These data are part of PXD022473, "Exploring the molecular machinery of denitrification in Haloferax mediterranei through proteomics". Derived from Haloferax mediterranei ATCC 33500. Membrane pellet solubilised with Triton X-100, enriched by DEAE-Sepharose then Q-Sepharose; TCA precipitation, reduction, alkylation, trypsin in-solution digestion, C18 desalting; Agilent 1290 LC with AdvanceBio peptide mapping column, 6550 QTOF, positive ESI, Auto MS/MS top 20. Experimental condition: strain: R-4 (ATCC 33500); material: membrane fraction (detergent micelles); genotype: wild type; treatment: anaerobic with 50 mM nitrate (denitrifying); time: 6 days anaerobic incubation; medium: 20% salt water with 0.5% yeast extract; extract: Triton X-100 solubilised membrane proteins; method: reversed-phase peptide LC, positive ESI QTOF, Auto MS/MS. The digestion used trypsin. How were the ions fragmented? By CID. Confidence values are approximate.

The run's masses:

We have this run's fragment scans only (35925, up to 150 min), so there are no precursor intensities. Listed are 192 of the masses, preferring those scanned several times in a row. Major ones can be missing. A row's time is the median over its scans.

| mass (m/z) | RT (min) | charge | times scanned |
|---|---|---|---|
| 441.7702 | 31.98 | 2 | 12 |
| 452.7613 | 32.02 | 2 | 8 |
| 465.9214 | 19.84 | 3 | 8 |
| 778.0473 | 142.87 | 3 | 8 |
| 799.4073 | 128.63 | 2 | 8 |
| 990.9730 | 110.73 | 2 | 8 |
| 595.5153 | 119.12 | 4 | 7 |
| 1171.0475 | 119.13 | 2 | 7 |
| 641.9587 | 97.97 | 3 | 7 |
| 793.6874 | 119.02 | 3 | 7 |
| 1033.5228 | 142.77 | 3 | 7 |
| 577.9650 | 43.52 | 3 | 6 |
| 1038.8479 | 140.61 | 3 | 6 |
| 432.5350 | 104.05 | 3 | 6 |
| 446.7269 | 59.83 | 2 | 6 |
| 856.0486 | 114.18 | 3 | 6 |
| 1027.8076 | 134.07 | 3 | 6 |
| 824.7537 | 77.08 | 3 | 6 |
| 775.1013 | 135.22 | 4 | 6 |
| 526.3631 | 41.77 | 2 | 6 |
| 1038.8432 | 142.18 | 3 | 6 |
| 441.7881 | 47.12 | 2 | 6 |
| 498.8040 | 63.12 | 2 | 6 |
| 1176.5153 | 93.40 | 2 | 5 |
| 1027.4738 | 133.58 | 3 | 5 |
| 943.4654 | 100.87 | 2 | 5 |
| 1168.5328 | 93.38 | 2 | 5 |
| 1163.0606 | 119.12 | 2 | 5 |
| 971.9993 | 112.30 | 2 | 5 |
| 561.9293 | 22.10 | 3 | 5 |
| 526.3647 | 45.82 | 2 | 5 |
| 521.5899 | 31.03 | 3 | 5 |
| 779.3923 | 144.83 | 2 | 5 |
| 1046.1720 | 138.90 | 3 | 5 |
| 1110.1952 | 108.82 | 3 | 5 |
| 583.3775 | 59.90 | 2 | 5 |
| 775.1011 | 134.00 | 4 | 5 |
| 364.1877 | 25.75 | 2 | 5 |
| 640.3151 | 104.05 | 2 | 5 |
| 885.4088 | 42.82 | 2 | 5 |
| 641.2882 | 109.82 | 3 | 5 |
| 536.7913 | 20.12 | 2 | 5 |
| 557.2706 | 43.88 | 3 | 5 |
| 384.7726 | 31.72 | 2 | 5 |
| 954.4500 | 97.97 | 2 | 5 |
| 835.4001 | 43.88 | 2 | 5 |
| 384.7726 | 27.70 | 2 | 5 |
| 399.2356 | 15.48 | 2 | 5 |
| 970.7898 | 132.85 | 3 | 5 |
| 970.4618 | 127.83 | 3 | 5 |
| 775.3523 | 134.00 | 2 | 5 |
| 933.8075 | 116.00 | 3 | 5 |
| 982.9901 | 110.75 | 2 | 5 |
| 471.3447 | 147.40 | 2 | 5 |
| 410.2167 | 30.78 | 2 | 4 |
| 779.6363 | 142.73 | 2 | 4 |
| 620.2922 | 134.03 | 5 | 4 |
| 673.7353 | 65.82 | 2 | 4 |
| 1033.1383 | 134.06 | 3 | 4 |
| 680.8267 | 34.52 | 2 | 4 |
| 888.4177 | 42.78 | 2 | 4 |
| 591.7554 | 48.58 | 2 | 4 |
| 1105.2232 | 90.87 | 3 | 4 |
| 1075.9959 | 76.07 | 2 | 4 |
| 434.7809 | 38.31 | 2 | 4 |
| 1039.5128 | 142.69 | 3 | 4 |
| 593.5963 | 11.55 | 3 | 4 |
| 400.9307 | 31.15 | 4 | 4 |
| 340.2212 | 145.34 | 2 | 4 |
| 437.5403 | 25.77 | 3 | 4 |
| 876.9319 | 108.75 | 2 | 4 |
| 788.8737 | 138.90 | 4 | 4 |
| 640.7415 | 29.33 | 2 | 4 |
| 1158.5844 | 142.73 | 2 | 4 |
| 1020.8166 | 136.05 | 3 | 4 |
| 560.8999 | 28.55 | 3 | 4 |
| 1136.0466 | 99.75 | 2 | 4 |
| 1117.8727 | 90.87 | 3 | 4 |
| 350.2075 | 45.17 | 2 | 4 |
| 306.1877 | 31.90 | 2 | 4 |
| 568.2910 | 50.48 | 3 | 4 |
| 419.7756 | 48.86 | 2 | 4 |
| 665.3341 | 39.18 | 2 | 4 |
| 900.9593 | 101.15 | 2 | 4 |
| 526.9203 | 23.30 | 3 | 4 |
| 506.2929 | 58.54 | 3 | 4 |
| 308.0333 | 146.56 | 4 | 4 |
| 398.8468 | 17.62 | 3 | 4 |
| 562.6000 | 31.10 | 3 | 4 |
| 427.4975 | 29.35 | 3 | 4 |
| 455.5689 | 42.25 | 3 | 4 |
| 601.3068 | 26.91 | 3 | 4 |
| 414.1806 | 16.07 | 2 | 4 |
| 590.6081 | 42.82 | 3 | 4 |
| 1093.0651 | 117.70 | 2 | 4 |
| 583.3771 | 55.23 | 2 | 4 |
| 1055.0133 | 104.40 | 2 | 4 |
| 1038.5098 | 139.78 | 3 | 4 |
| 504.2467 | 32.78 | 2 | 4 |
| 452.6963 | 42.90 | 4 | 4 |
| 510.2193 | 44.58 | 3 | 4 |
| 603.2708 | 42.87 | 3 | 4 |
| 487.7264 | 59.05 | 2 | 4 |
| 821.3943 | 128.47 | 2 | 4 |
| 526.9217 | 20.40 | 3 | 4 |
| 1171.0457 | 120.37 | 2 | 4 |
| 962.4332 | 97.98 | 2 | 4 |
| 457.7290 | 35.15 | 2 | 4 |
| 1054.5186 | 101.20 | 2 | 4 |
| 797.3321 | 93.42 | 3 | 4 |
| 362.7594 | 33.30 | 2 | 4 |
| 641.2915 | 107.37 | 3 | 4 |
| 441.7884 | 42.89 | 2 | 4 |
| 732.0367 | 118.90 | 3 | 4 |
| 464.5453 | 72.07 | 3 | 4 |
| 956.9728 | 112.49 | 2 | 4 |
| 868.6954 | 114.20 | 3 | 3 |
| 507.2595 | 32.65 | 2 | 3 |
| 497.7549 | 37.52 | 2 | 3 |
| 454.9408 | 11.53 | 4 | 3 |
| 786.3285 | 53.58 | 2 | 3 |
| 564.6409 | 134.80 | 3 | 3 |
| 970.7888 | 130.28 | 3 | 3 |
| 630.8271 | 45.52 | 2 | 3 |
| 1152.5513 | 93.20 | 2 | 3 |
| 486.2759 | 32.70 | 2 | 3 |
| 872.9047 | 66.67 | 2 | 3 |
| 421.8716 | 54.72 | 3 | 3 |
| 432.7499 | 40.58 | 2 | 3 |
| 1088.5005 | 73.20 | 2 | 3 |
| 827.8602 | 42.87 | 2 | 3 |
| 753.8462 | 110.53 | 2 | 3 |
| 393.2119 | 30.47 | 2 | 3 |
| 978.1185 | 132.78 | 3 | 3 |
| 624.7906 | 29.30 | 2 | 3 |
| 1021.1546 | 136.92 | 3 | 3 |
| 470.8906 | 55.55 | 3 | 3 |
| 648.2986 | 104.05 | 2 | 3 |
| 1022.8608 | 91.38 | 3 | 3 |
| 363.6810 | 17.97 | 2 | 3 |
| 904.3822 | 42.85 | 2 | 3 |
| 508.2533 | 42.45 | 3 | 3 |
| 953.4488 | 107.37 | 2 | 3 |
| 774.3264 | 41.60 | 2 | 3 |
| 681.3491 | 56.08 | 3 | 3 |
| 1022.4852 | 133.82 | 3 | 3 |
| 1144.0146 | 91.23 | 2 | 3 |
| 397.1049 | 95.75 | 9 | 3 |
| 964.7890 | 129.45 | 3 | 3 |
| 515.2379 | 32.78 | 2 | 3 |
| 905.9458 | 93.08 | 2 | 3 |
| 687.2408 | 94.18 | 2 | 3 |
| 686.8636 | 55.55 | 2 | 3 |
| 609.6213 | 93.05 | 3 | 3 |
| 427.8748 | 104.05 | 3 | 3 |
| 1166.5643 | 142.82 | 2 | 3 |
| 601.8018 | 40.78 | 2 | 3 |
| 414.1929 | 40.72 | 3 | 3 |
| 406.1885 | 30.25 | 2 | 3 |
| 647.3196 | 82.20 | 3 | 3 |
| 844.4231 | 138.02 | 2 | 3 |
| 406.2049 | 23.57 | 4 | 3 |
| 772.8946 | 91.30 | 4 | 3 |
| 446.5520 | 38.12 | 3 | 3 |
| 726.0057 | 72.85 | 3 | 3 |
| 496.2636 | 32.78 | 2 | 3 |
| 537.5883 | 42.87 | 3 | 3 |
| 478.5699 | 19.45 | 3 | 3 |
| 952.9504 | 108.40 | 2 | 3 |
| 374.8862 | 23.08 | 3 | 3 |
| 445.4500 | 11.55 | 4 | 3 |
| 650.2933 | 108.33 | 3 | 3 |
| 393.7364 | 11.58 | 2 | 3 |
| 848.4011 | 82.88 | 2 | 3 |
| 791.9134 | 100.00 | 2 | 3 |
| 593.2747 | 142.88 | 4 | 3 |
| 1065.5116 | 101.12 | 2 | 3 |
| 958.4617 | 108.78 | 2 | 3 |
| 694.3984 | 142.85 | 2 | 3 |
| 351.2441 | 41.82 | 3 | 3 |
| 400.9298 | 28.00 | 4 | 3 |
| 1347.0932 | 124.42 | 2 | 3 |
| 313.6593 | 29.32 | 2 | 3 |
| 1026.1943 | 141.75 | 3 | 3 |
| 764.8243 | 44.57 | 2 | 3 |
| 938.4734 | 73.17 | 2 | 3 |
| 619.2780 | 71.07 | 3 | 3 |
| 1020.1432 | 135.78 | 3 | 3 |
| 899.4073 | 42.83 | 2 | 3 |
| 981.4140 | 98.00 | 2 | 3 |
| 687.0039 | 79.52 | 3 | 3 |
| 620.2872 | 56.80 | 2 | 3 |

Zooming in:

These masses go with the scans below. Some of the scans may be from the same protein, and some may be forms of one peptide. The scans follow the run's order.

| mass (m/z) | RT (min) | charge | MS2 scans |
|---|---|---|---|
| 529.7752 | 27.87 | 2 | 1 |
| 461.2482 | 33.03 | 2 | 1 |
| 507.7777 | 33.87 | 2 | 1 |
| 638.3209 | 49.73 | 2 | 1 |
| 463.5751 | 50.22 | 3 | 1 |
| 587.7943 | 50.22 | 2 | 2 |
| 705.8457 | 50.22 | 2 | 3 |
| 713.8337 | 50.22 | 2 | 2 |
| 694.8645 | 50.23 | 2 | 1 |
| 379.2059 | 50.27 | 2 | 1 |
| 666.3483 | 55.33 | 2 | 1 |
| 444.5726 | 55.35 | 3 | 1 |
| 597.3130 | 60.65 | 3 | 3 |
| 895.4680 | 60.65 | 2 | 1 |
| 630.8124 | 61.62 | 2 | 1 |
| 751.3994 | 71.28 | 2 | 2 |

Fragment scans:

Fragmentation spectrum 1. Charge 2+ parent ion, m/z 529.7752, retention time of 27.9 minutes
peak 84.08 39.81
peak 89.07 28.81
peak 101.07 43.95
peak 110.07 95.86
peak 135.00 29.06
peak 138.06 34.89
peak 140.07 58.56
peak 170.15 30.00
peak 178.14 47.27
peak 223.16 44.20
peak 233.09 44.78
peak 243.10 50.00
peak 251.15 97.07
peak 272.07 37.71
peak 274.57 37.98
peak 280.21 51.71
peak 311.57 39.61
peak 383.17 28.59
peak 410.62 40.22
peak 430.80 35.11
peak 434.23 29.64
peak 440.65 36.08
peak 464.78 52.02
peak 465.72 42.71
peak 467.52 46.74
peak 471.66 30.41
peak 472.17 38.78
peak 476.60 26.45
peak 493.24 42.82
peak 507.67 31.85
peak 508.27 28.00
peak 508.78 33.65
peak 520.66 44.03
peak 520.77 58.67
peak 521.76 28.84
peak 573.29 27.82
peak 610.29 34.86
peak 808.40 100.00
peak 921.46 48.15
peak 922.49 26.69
Possible sequences:
1) HLDYLQNR	highly likely
Protein: (2Fe-2S)-binding protein (fdx, I3R8W4)
Ions assigned: 808.40 y6; 251.15 b2; 110.07 imm(H); 520.77 parent-H2O 2+; 921.46 y7; 223.16 a2

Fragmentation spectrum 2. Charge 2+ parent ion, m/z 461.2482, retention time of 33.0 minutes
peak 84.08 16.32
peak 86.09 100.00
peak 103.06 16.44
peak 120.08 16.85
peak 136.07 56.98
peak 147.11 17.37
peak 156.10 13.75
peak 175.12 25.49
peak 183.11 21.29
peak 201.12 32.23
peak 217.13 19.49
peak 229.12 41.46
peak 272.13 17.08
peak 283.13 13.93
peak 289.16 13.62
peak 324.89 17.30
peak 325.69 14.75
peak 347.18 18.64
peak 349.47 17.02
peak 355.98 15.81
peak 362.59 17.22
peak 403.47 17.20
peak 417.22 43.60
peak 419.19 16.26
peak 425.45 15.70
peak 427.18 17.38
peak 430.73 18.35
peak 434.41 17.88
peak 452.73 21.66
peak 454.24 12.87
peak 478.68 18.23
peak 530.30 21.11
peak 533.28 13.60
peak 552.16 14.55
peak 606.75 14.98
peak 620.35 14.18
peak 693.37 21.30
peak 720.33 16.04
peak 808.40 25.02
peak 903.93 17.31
Possible sequences:
1) LDYLQNR	highly likely
Protein: (2Fe-2S)-binding protein (fdx, I3R8W4)
Ions assigned: 86.09 imm(L/I); 136.07 imm(Y); 417.22 y3; 229.12 b2; 201.12 a2; 175.12 y1; 808.40 y6; 452.73 parent-NH3 2+; 693.37 y5; 530.30 y4; 347.18 y5 2+; 272.13 y2-NH3; 289.16 y2

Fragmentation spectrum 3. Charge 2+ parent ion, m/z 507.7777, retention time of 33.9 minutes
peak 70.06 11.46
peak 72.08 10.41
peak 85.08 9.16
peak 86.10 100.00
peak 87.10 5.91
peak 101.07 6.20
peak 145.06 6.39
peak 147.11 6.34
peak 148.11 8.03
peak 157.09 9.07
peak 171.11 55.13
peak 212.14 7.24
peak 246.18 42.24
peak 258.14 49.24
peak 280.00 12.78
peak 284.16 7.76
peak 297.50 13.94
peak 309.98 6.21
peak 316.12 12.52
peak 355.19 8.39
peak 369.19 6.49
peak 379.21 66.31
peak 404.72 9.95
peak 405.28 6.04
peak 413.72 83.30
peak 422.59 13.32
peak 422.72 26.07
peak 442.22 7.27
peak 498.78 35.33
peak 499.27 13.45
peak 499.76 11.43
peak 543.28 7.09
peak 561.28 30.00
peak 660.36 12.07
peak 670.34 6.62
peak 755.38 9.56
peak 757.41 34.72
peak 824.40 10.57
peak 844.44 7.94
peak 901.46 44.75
Possible sequences:
1) IGSPVADEVK	almost certain
Protein: (2Fe-2S)-binding protein (fdx, I3R8W4)
Ions assigned: 86.10 imm(L/I); 413.72 y8-H2O 2+; 379.21 y7 2+; 171.11 b2; 258.14 b3; 901.46 y9; 246.18 y2; 498.78 parent-H2O 2+; 757.41 y7; 561.28 y5; 422.72 y8 2+; 499.27 parent-NH3 2+; 660.36 y6; 70.06 imm(P); 72.08 imm(V); 355.19 b4; 844.44 y8; 284.16 internal SPV; 442.22 y9-H2O 2+; 543.28 y5-H2O; 147.11 y1

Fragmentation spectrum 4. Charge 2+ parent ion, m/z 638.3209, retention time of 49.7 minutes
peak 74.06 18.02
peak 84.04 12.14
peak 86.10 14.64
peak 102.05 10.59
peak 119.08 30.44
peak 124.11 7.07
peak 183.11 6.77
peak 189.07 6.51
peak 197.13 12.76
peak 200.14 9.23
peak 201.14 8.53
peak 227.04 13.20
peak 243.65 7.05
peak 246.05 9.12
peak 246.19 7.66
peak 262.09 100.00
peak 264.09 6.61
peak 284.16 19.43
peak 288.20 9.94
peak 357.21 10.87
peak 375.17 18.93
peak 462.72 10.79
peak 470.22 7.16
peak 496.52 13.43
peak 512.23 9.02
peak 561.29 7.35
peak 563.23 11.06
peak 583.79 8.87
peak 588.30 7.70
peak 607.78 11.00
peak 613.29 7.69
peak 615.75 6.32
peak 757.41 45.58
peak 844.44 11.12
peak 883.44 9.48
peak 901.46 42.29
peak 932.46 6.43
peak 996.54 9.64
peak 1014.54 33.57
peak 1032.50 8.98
Against scan 3, this peptide measures about 261.09 Da heavier. Recurring here: scan 3's y5, y7, y8 and y9.
Possible sequences:
1) TC[Carbamidomethyl]IGSPVADEVK	highly likely
Protein: (2Fe-2S)-binding protein (fdx, I3R8W4)
Ions assigned: 262.09 b2; 757.41 y7; 901.46 y9; 1014.54 y10; 375.17 b3; 74.06 a1; 86.10 imm(L/I); 197.13 internal PV; 844.44 y8; 357.21 y3-H2O; 102.05 imm(E); 996.54 y10-H2O; 512.23 internal PVADE; 561.29 y5

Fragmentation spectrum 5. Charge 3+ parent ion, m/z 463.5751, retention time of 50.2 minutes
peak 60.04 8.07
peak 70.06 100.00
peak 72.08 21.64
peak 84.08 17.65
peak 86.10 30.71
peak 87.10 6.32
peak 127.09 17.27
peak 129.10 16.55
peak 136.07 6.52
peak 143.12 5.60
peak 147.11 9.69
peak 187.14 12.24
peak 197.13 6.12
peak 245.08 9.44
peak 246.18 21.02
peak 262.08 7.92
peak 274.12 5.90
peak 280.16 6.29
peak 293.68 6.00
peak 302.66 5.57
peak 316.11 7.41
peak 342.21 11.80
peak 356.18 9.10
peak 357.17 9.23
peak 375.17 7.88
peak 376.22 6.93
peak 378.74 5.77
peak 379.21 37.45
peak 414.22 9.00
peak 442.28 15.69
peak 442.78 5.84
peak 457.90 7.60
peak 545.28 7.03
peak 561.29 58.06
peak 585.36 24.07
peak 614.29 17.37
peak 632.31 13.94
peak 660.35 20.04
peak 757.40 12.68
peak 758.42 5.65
Against scan 4, this peptide measures about 113.08 Da heavier. Shared peaks include scan 4's y5 and y7. Shifted by that mass: that scan's b2 to 375.17 (b3 here).
Possible sequences:
1) LTC[Carbamidomethyl]IGSPVADEVK	almost certain
Protein: (2Fe-2S)-binding protein (fdx, I3R8W4)
Ions assigned: 70.06 imm(P); 561.29 y5; 379.21 y7 2+; 86.10 imm(L/I); 72.08 imm(V); 246.18 y2; 660.35 y6; 84.08 imm(K-NH3); 614.29 b6-H2O; 129.10 y1-H2O; 632.31 b6; 757.40 y7; 187.14 a2; 147.11 y1; 245.08 internal DE; 60.04 imm(S); 375.17 b3; 457.90 parent-NH3 3+; 316.11 internal ADE; 545.28 b5; 197.13 b2-H2O; 274.12 internal C[Carbamidomethyl]I

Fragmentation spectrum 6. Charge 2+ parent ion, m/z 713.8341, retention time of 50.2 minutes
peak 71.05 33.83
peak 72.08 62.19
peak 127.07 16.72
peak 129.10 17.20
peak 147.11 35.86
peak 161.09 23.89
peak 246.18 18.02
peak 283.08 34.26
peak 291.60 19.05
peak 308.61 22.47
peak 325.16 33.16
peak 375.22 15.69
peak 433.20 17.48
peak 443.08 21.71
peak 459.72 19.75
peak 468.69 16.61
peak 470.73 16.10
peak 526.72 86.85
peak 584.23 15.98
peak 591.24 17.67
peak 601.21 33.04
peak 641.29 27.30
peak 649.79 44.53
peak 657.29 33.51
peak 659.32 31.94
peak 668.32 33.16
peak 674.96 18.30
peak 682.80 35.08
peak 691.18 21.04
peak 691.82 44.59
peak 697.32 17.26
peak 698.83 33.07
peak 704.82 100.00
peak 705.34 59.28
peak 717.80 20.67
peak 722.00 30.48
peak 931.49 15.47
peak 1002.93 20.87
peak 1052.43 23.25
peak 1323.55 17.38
Possible sequences: unidentified

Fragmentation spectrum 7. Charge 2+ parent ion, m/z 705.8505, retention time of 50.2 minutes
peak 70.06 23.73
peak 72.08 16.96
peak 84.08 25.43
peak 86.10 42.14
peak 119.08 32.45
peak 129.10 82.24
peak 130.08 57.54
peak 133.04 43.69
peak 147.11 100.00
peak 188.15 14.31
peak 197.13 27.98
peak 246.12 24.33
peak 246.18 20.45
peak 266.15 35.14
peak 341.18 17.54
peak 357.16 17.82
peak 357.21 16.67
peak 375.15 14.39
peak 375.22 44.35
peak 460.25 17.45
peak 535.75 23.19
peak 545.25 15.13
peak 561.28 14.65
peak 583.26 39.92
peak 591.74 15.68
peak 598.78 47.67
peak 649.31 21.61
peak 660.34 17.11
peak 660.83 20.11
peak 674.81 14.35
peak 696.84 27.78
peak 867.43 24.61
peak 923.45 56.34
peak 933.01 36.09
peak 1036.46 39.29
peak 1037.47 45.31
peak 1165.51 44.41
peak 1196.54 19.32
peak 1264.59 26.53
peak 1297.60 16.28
Compared with scan 5, this peptide measures about 21.98 Da heavier. Recurring here: scan 5's y1 and y2. Shifted by that mass: scan 5's y5 to 583.26.
Possible sequences:
1) LTC[Carbamidomethyl]IGSPVADEVK + a sodium ion in place of a proton (+21.982 Da) (site open)	highly likely
Protein: (2Fe-2S)-binding protein (fdx, I3R8W4)
Ions assigned: 147.11 y1; 129.10 y1-H2O; 130.08 y1-NH3; 923.45 y9; 598.78 y11 2+; 1037.47 b10 isotope; 1165.51 b11; 375.22 y3; 133.04 imm(C(cam)); 86.10 imm(L/I); 583.26 y5; 1036.46 b10; 197.13 b2-H2O; 696.84 parent-H2O 2+; 1264.59 b12; 84.08 imm(K-NH3); 70.06 imm(P); 649.31 y12 2+; 246.18 y2; 1196.54 y11; 357.16 b3-H2O; 72.08 imm(V); 357.21 y3-H2O; 1297.60 y12

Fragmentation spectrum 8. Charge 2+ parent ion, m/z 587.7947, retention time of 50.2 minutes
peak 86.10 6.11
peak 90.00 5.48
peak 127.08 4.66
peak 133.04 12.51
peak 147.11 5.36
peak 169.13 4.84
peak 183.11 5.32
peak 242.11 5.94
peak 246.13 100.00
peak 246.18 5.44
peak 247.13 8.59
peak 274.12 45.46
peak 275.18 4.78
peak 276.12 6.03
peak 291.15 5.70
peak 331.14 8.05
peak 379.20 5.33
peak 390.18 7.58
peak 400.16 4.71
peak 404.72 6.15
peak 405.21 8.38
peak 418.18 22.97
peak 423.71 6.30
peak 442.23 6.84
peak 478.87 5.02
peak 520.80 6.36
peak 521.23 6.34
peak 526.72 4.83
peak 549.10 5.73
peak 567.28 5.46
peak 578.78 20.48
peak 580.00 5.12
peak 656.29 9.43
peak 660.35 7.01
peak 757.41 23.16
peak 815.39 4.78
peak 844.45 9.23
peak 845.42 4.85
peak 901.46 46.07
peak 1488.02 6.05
Compared with scan 4, the neutral mass is about 101.05 Da lighter. Shared peaks include scan 4's y7, y8 and y9. Moved by the same mass: that scan's b3 to 274.12 (b2 here).
Possible sequences:
1) C[Carbamidomethyl]IGSPVADEVK	almost certain
Protein: (2Fe-2S)-binding protein (fdx, I3R8W4)
Ions assigned: 246.13 a2; 901.46 y9; 274.12 b2; 757.41 y7; 418.18 b4; 578.78 parent-H2O 2+; 133.04 a1; 844.45 y8; 331.14 b3; 390.18 a4; 660.35 y6; 442.23 y9-H2O 2+; 86.10 imm(L/I); 242.11 internal GSP; 246.18 y2; 147.11 y1

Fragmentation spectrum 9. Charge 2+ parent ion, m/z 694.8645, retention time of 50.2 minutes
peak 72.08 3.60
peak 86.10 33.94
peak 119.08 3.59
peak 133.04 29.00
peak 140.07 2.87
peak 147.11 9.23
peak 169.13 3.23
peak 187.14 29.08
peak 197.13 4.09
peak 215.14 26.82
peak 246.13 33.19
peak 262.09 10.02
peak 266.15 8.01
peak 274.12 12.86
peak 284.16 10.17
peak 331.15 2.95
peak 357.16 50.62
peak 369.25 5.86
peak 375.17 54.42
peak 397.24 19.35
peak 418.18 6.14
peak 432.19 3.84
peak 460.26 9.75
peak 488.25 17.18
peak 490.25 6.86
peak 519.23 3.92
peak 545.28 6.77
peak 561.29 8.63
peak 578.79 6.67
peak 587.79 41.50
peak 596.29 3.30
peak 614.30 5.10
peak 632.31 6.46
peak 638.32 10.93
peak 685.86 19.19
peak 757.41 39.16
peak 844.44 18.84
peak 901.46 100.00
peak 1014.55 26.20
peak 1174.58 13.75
The same neutral mass as scan 5, at another charge and at about the same time. The peaks in common include that scan's b3, b5, b6, y1, y5 and y7.
Possible sequences:
1) LTC[Carbamidomethyl]IGSPVADEVK	almost certain
Protein: (2Fe-2S)-binding protein (fdx, I3R8W4)
Ions assigned: 901.46 y9; 375.17 b3; 357.16 b3-H2O; 587.79 y11 2+; 757.41 y7; 86.10 imm(L/I); 246.13 internal C[Carbamidomethyl]I-CO; 187.14 a2; 133.04 imm(C(cam)); 215.14 b2; 1014.55 y10; 685.86 parent-H2O 2+; 844.44 y8; 488.25 b4; 1174.58 y11; 274.12 internal C[Carbamidomethyl]I; 638.32 y12 2+; 284.16 internal SPV; 262.09 internal TC[Carbamidomethyl]; 460.26 a4; 147.11 y1; 561.29 y5; 266.15 internal SPV-H2O; 490.25 y4; 545.28 b5; 578.79 y11-H2O 2+; 632.31 b6; 418.18 internal C[Carbamidomethyl]IGS; 614.30 b6-H2O; 197.13 b2-H2O; 432.19 internal TC[Carbamidomethyl]IG; 72.08 imm(V)

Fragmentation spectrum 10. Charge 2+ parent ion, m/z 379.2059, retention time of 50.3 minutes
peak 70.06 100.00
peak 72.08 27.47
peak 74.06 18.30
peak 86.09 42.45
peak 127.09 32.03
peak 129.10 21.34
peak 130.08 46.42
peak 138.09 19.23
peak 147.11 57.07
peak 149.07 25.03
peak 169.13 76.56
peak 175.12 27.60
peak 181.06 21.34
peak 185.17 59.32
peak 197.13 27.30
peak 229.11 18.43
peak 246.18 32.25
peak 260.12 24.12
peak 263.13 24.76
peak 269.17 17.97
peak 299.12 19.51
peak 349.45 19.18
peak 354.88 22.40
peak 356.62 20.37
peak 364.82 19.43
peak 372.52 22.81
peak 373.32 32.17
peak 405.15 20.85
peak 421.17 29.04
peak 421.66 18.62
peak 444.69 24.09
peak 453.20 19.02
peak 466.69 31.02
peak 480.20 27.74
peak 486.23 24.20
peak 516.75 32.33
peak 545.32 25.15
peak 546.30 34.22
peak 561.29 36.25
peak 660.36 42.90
Against scan 3, this peptide measures about 257.14 Da lighter. Recurring here: scan 3's y1, y2, y5 and y6.
Possible sequences:
1) PVADEVK	highly likely
Protein: (2Fe-2S)-binding protein (fdx, I3R8W4)
Ions assigned: 70.06 imm(P); 169.13 a2; 147.11 y1; 130.08 y1-NH3; 660.36 y6; 561.29 y5; 246.18 y2; 72.08 imm(V); 197.13 b2; 129.10 y1-H2O

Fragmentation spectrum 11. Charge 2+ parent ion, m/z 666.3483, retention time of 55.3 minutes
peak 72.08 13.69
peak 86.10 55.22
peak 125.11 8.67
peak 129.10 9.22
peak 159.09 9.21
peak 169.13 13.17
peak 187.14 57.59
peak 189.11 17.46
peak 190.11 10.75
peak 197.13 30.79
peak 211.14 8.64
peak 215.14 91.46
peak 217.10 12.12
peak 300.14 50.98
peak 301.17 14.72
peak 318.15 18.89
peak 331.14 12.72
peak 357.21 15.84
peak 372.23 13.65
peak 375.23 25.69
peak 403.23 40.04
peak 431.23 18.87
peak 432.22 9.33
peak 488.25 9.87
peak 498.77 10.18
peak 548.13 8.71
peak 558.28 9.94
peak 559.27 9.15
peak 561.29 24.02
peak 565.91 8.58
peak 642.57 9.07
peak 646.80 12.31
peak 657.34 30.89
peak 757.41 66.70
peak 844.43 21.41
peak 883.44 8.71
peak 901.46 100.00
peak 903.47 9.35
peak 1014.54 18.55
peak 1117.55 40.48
Relative to scan 5, this peptide measures about 57.02 Da lighter. Recurring here: scan 5's y5 and y7. Moved by the same mass: scan 5's b3 to 318.15, b5 to 488.25.
Possible sequences:
1) LTCIGSPVADEVK	almost certain
Protein: (2Fe-2S)-binding protein (fdx, I3R8W4)
Ions assigned: 901.46 y9; 215.14 b2; 757.41 y7; 187.14 a2; 86.10 imm(L/I); 300.14 b3-H2O; 1117.55 y11; 403.23 a4; 657.34 parent-H2O 2+; 197.13 b2-H2O; 375.23 y3; 561.29 y5; 844.43 y8; 318.15 b3; 431.23 b4; 1014.54 y10; 189.11 internal CI-CO; 72.08 imm(V); 217.10 internal CI; 498.77 y10-H2O 2+; 488.25 b5; 129.10 y1-H2O; 559.27 y11 2+; 883.44 y9-H2O

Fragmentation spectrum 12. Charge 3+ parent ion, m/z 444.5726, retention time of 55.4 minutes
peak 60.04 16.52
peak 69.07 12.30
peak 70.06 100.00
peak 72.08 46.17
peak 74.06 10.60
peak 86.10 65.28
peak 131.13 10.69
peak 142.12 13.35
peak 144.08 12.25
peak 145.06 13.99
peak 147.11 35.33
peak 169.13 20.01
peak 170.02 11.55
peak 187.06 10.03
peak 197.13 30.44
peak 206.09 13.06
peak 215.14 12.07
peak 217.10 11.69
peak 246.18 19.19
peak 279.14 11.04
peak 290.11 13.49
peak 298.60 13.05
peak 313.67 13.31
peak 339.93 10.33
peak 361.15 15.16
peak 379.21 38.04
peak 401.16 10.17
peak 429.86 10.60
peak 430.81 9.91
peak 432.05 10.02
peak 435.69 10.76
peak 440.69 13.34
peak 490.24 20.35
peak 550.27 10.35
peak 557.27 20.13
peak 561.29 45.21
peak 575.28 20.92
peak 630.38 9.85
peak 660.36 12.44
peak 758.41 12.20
Relative to scan 5, the neutral mass is about 57.01 Da lighter. Shared peaks include that scan's y1, y2, y5, y6 and y7 2+. Moved by the same mass: that scan's b6 to 575.28.
Possible sequences:
1) LTCIGSPVADEVK	highly likely
Protein: (2Fe-2S)-binding protein (fdx, I3R8W4)
Ions assigned: 70.06 imm(P); 86.10 imm(L/I); 72.08 imm(V); 561.29 y5; 379.21 y7 2+; 147.11 y1; 197.13 b2-H2O; 575.28 b6; 490.24 y4; 557.27 b6-H2O; 246.18 y2; 60.04 imm(S); 361.15 internal CIGS; 145.06 internal GS; 660.36 y6; 215.14 b2; 217.10 internal CI; 74.06 y1 2+; 550.27 y11-H2O 2+

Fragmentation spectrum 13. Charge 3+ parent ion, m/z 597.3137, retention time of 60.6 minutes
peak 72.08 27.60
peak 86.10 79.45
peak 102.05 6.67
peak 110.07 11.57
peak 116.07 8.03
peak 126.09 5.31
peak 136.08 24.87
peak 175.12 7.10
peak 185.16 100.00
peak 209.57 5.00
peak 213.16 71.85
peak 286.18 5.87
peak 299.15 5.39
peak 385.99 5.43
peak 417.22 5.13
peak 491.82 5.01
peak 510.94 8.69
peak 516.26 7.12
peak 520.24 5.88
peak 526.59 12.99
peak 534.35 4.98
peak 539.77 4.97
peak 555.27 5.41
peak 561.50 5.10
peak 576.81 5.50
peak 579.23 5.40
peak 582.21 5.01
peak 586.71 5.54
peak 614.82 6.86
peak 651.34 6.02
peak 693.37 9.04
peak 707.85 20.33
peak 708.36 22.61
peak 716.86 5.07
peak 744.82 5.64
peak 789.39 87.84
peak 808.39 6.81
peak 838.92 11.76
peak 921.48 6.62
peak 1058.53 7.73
Compared with scan 2, the neutral mass is about 868.44 Da heavier. Shared peaks include that scan's y1, y3, y5 and y6.
Possible sequences:
1) IVYNAK[Carbamyl]HLDYLQNR	more likely than not
Protein: (2Fe-2S)-binding protein (fdx, I3R8W4), if the peptide is right
Ions assigned: 185.16 a2; 789.39 y12 2+; 86.10 imm(L/I); 213.16 b2; 72.08 imm(V); 136.08 imm(Y); 708.36 y11 2+ isotope; 707.85 y11 2+; 838.92 y13 2+; 110.07 imm(H); 693.37 y5; 1058.53 y8; 175.12 y1; 808.39 y6; 921.48 y7; 520.24 internal DYLQ; 417.22 y3

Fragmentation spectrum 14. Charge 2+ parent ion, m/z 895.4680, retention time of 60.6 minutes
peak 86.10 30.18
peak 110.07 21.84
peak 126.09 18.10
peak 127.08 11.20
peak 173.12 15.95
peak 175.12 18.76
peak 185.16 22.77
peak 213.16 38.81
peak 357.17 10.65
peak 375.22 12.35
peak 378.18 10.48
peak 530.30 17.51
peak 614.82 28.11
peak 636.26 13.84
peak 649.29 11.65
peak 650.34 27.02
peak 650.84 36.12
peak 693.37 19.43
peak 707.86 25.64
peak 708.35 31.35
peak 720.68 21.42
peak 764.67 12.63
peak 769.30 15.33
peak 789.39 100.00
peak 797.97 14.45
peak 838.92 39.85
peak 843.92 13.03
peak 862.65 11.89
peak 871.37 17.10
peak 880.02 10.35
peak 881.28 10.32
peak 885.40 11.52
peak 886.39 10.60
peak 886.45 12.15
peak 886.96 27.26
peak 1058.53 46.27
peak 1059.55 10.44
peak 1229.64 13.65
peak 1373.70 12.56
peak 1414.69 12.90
Compared with scan 2, this peptide measures about 868.44 Da heavier. Shared peaks include that scan's y1, y4 and y5.
Possible sequences:
1) IVYNAK[Carbamyl]HLDYLQNR	highly likely
Protein: (2Fe-2S)-binding protein (fdx, I3R8W4)
Ions assigned: 789.39 y12 2+; 1058.53 y8; 838.92 y13 2+; 213.16 b2; 650.84 y10 2+; 86.10 imm(L/I); 886.96 parent-NH3 2+; 707.86 y11 2+; 185.16 a2; 110.07 imm(H); 693.37 y5; 175.12 y1; 530.30 y4; 1229.64 y9; 1414.69 y11; 1373.70 b11; 886.45 parent-H2O 2+

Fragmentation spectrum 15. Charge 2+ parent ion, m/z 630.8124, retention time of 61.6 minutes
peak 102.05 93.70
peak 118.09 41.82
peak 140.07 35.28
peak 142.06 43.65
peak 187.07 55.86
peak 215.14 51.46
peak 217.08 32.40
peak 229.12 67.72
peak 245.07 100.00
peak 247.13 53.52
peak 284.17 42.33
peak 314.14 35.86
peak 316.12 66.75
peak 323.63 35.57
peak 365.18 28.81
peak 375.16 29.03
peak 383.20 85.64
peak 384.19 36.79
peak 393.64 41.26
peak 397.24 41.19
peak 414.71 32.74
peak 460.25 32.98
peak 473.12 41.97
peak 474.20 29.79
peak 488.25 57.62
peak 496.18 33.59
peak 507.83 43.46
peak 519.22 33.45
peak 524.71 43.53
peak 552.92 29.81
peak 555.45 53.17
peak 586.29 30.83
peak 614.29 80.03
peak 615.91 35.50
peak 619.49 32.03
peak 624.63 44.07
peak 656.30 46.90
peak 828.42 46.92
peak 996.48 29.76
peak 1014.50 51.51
Possible sequences:
1) LTC[Carbamidomethyl]IGSPVADEV	highly likely
Protein: (2Fe-2S)-binding protein (fdx, I3R8W4)
Ions assigned: 102.05 imm(E); 383.20 internal PVAD; 614.29 b6-H2O; 229.12 y2-H2O; 488.25 b4; 247.13 y2; 1014.50 b10; 215.14 b2; 828.42 b8; 118.09 y1; 996.48 b10-H2O

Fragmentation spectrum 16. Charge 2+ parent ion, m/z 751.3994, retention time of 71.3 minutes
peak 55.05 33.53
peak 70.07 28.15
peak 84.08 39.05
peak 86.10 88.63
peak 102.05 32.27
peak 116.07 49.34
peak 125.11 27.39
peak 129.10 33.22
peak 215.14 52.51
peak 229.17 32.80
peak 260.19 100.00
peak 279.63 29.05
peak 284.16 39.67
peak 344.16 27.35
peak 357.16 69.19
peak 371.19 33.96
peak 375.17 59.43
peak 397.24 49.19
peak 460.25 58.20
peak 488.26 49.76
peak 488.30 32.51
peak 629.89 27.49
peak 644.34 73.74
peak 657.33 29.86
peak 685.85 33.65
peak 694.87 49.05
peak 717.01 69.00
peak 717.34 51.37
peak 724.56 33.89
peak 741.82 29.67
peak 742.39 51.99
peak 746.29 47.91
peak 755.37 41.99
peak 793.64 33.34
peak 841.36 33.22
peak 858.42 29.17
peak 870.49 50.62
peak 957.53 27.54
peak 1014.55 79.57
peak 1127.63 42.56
Against scan 9, the neutral mass is about 113.07 Da heavier. Recurring here: that scan's b2, b3 and b4. Moved by the same mass, divided by the ion's charge: scan 9's y7 to 870.49 (y8 here), y8 to 957.53 (y9 here), y9 to 1014.55 (y10 here), y10 to 1127.63 (y11 here), y11 2+ to 644.34 (y12 2+ here).
Possible sequences:
1) LTC[Carbamidomethyl]IGSPVADEVKI	almost certain
Protein: (2Fe-2S)-binding protein (fdx, I3R8W4)
Ions assigned: 260.19 y2; 86.10 imm(L/I); 1014.55 y10; 644.34 y12 2+; 357.16 b3-H2O; 375.17 b3; 215.14 b2; 742.39 parent-H2O 2+; 870.49 y8; 488.26 b4; 694.87 y13 2+; 1127.63 y11; 284.16 internal SPV; 84.08 imm(K-NH3); 685.85 b13 2+; 488.30 y4; 102.05 imm(E); 70.07 imm(P); 957.53 y9

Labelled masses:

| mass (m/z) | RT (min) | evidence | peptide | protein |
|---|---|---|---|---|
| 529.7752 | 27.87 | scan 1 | HLDYLQNR | fdx |
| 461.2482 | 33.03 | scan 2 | LDYLQNR | fdx |
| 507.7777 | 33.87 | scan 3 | IGSPVADEVK | fdx |
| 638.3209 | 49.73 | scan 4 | TC[Carbamidomethyl]IGSPVADEVK | fdx |
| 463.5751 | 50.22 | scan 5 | LTC[Carbamidomethyl]IGSPVADEVK | fdx |
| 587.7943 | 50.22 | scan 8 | C[Carbamidomethyl]IGSPVADEVK | fdx |
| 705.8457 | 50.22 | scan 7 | LTC[Carbamidomethyl]IGSPVADEVK plus a sodium ion in place of a proton (+21.982 Da), site not determined | fdx |
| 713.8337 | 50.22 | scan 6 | not assigned | - |
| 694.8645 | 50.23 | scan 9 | LTC[Carbamidomethyl]IGSPVADEVK | fdx |
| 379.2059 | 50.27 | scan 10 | PVADEVK | fdx |
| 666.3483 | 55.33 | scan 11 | LTCIGSPVADEVK | fdx |
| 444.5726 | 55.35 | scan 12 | LTCIGSPVADEVK | fdx |
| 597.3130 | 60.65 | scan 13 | IVYNAK[Carbamyl]HLDYLQNR (uncertain) | fdx, if the peptide is right |
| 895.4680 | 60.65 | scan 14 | IVYNAK[Carbamyl]HLDYLQNR | fdx |
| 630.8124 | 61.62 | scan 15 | LTC[Carbamidomethyl]IGSPVADEV | fdx |
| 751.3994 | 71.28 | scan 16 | LTC[Carbamidomethyl]IGSPVADEVKI | fdx |

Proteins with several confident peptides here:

- Scans 1, 2, 3, 4, 5, 7, 8, 9, 10, 11, 12, 14, 15 and 16: 10 peptides of (2Fe-2S)-binding protein (fdx, I3R8W4). These scans cover residues 101-127 of its 129 residues. Scan 13 may belong here too.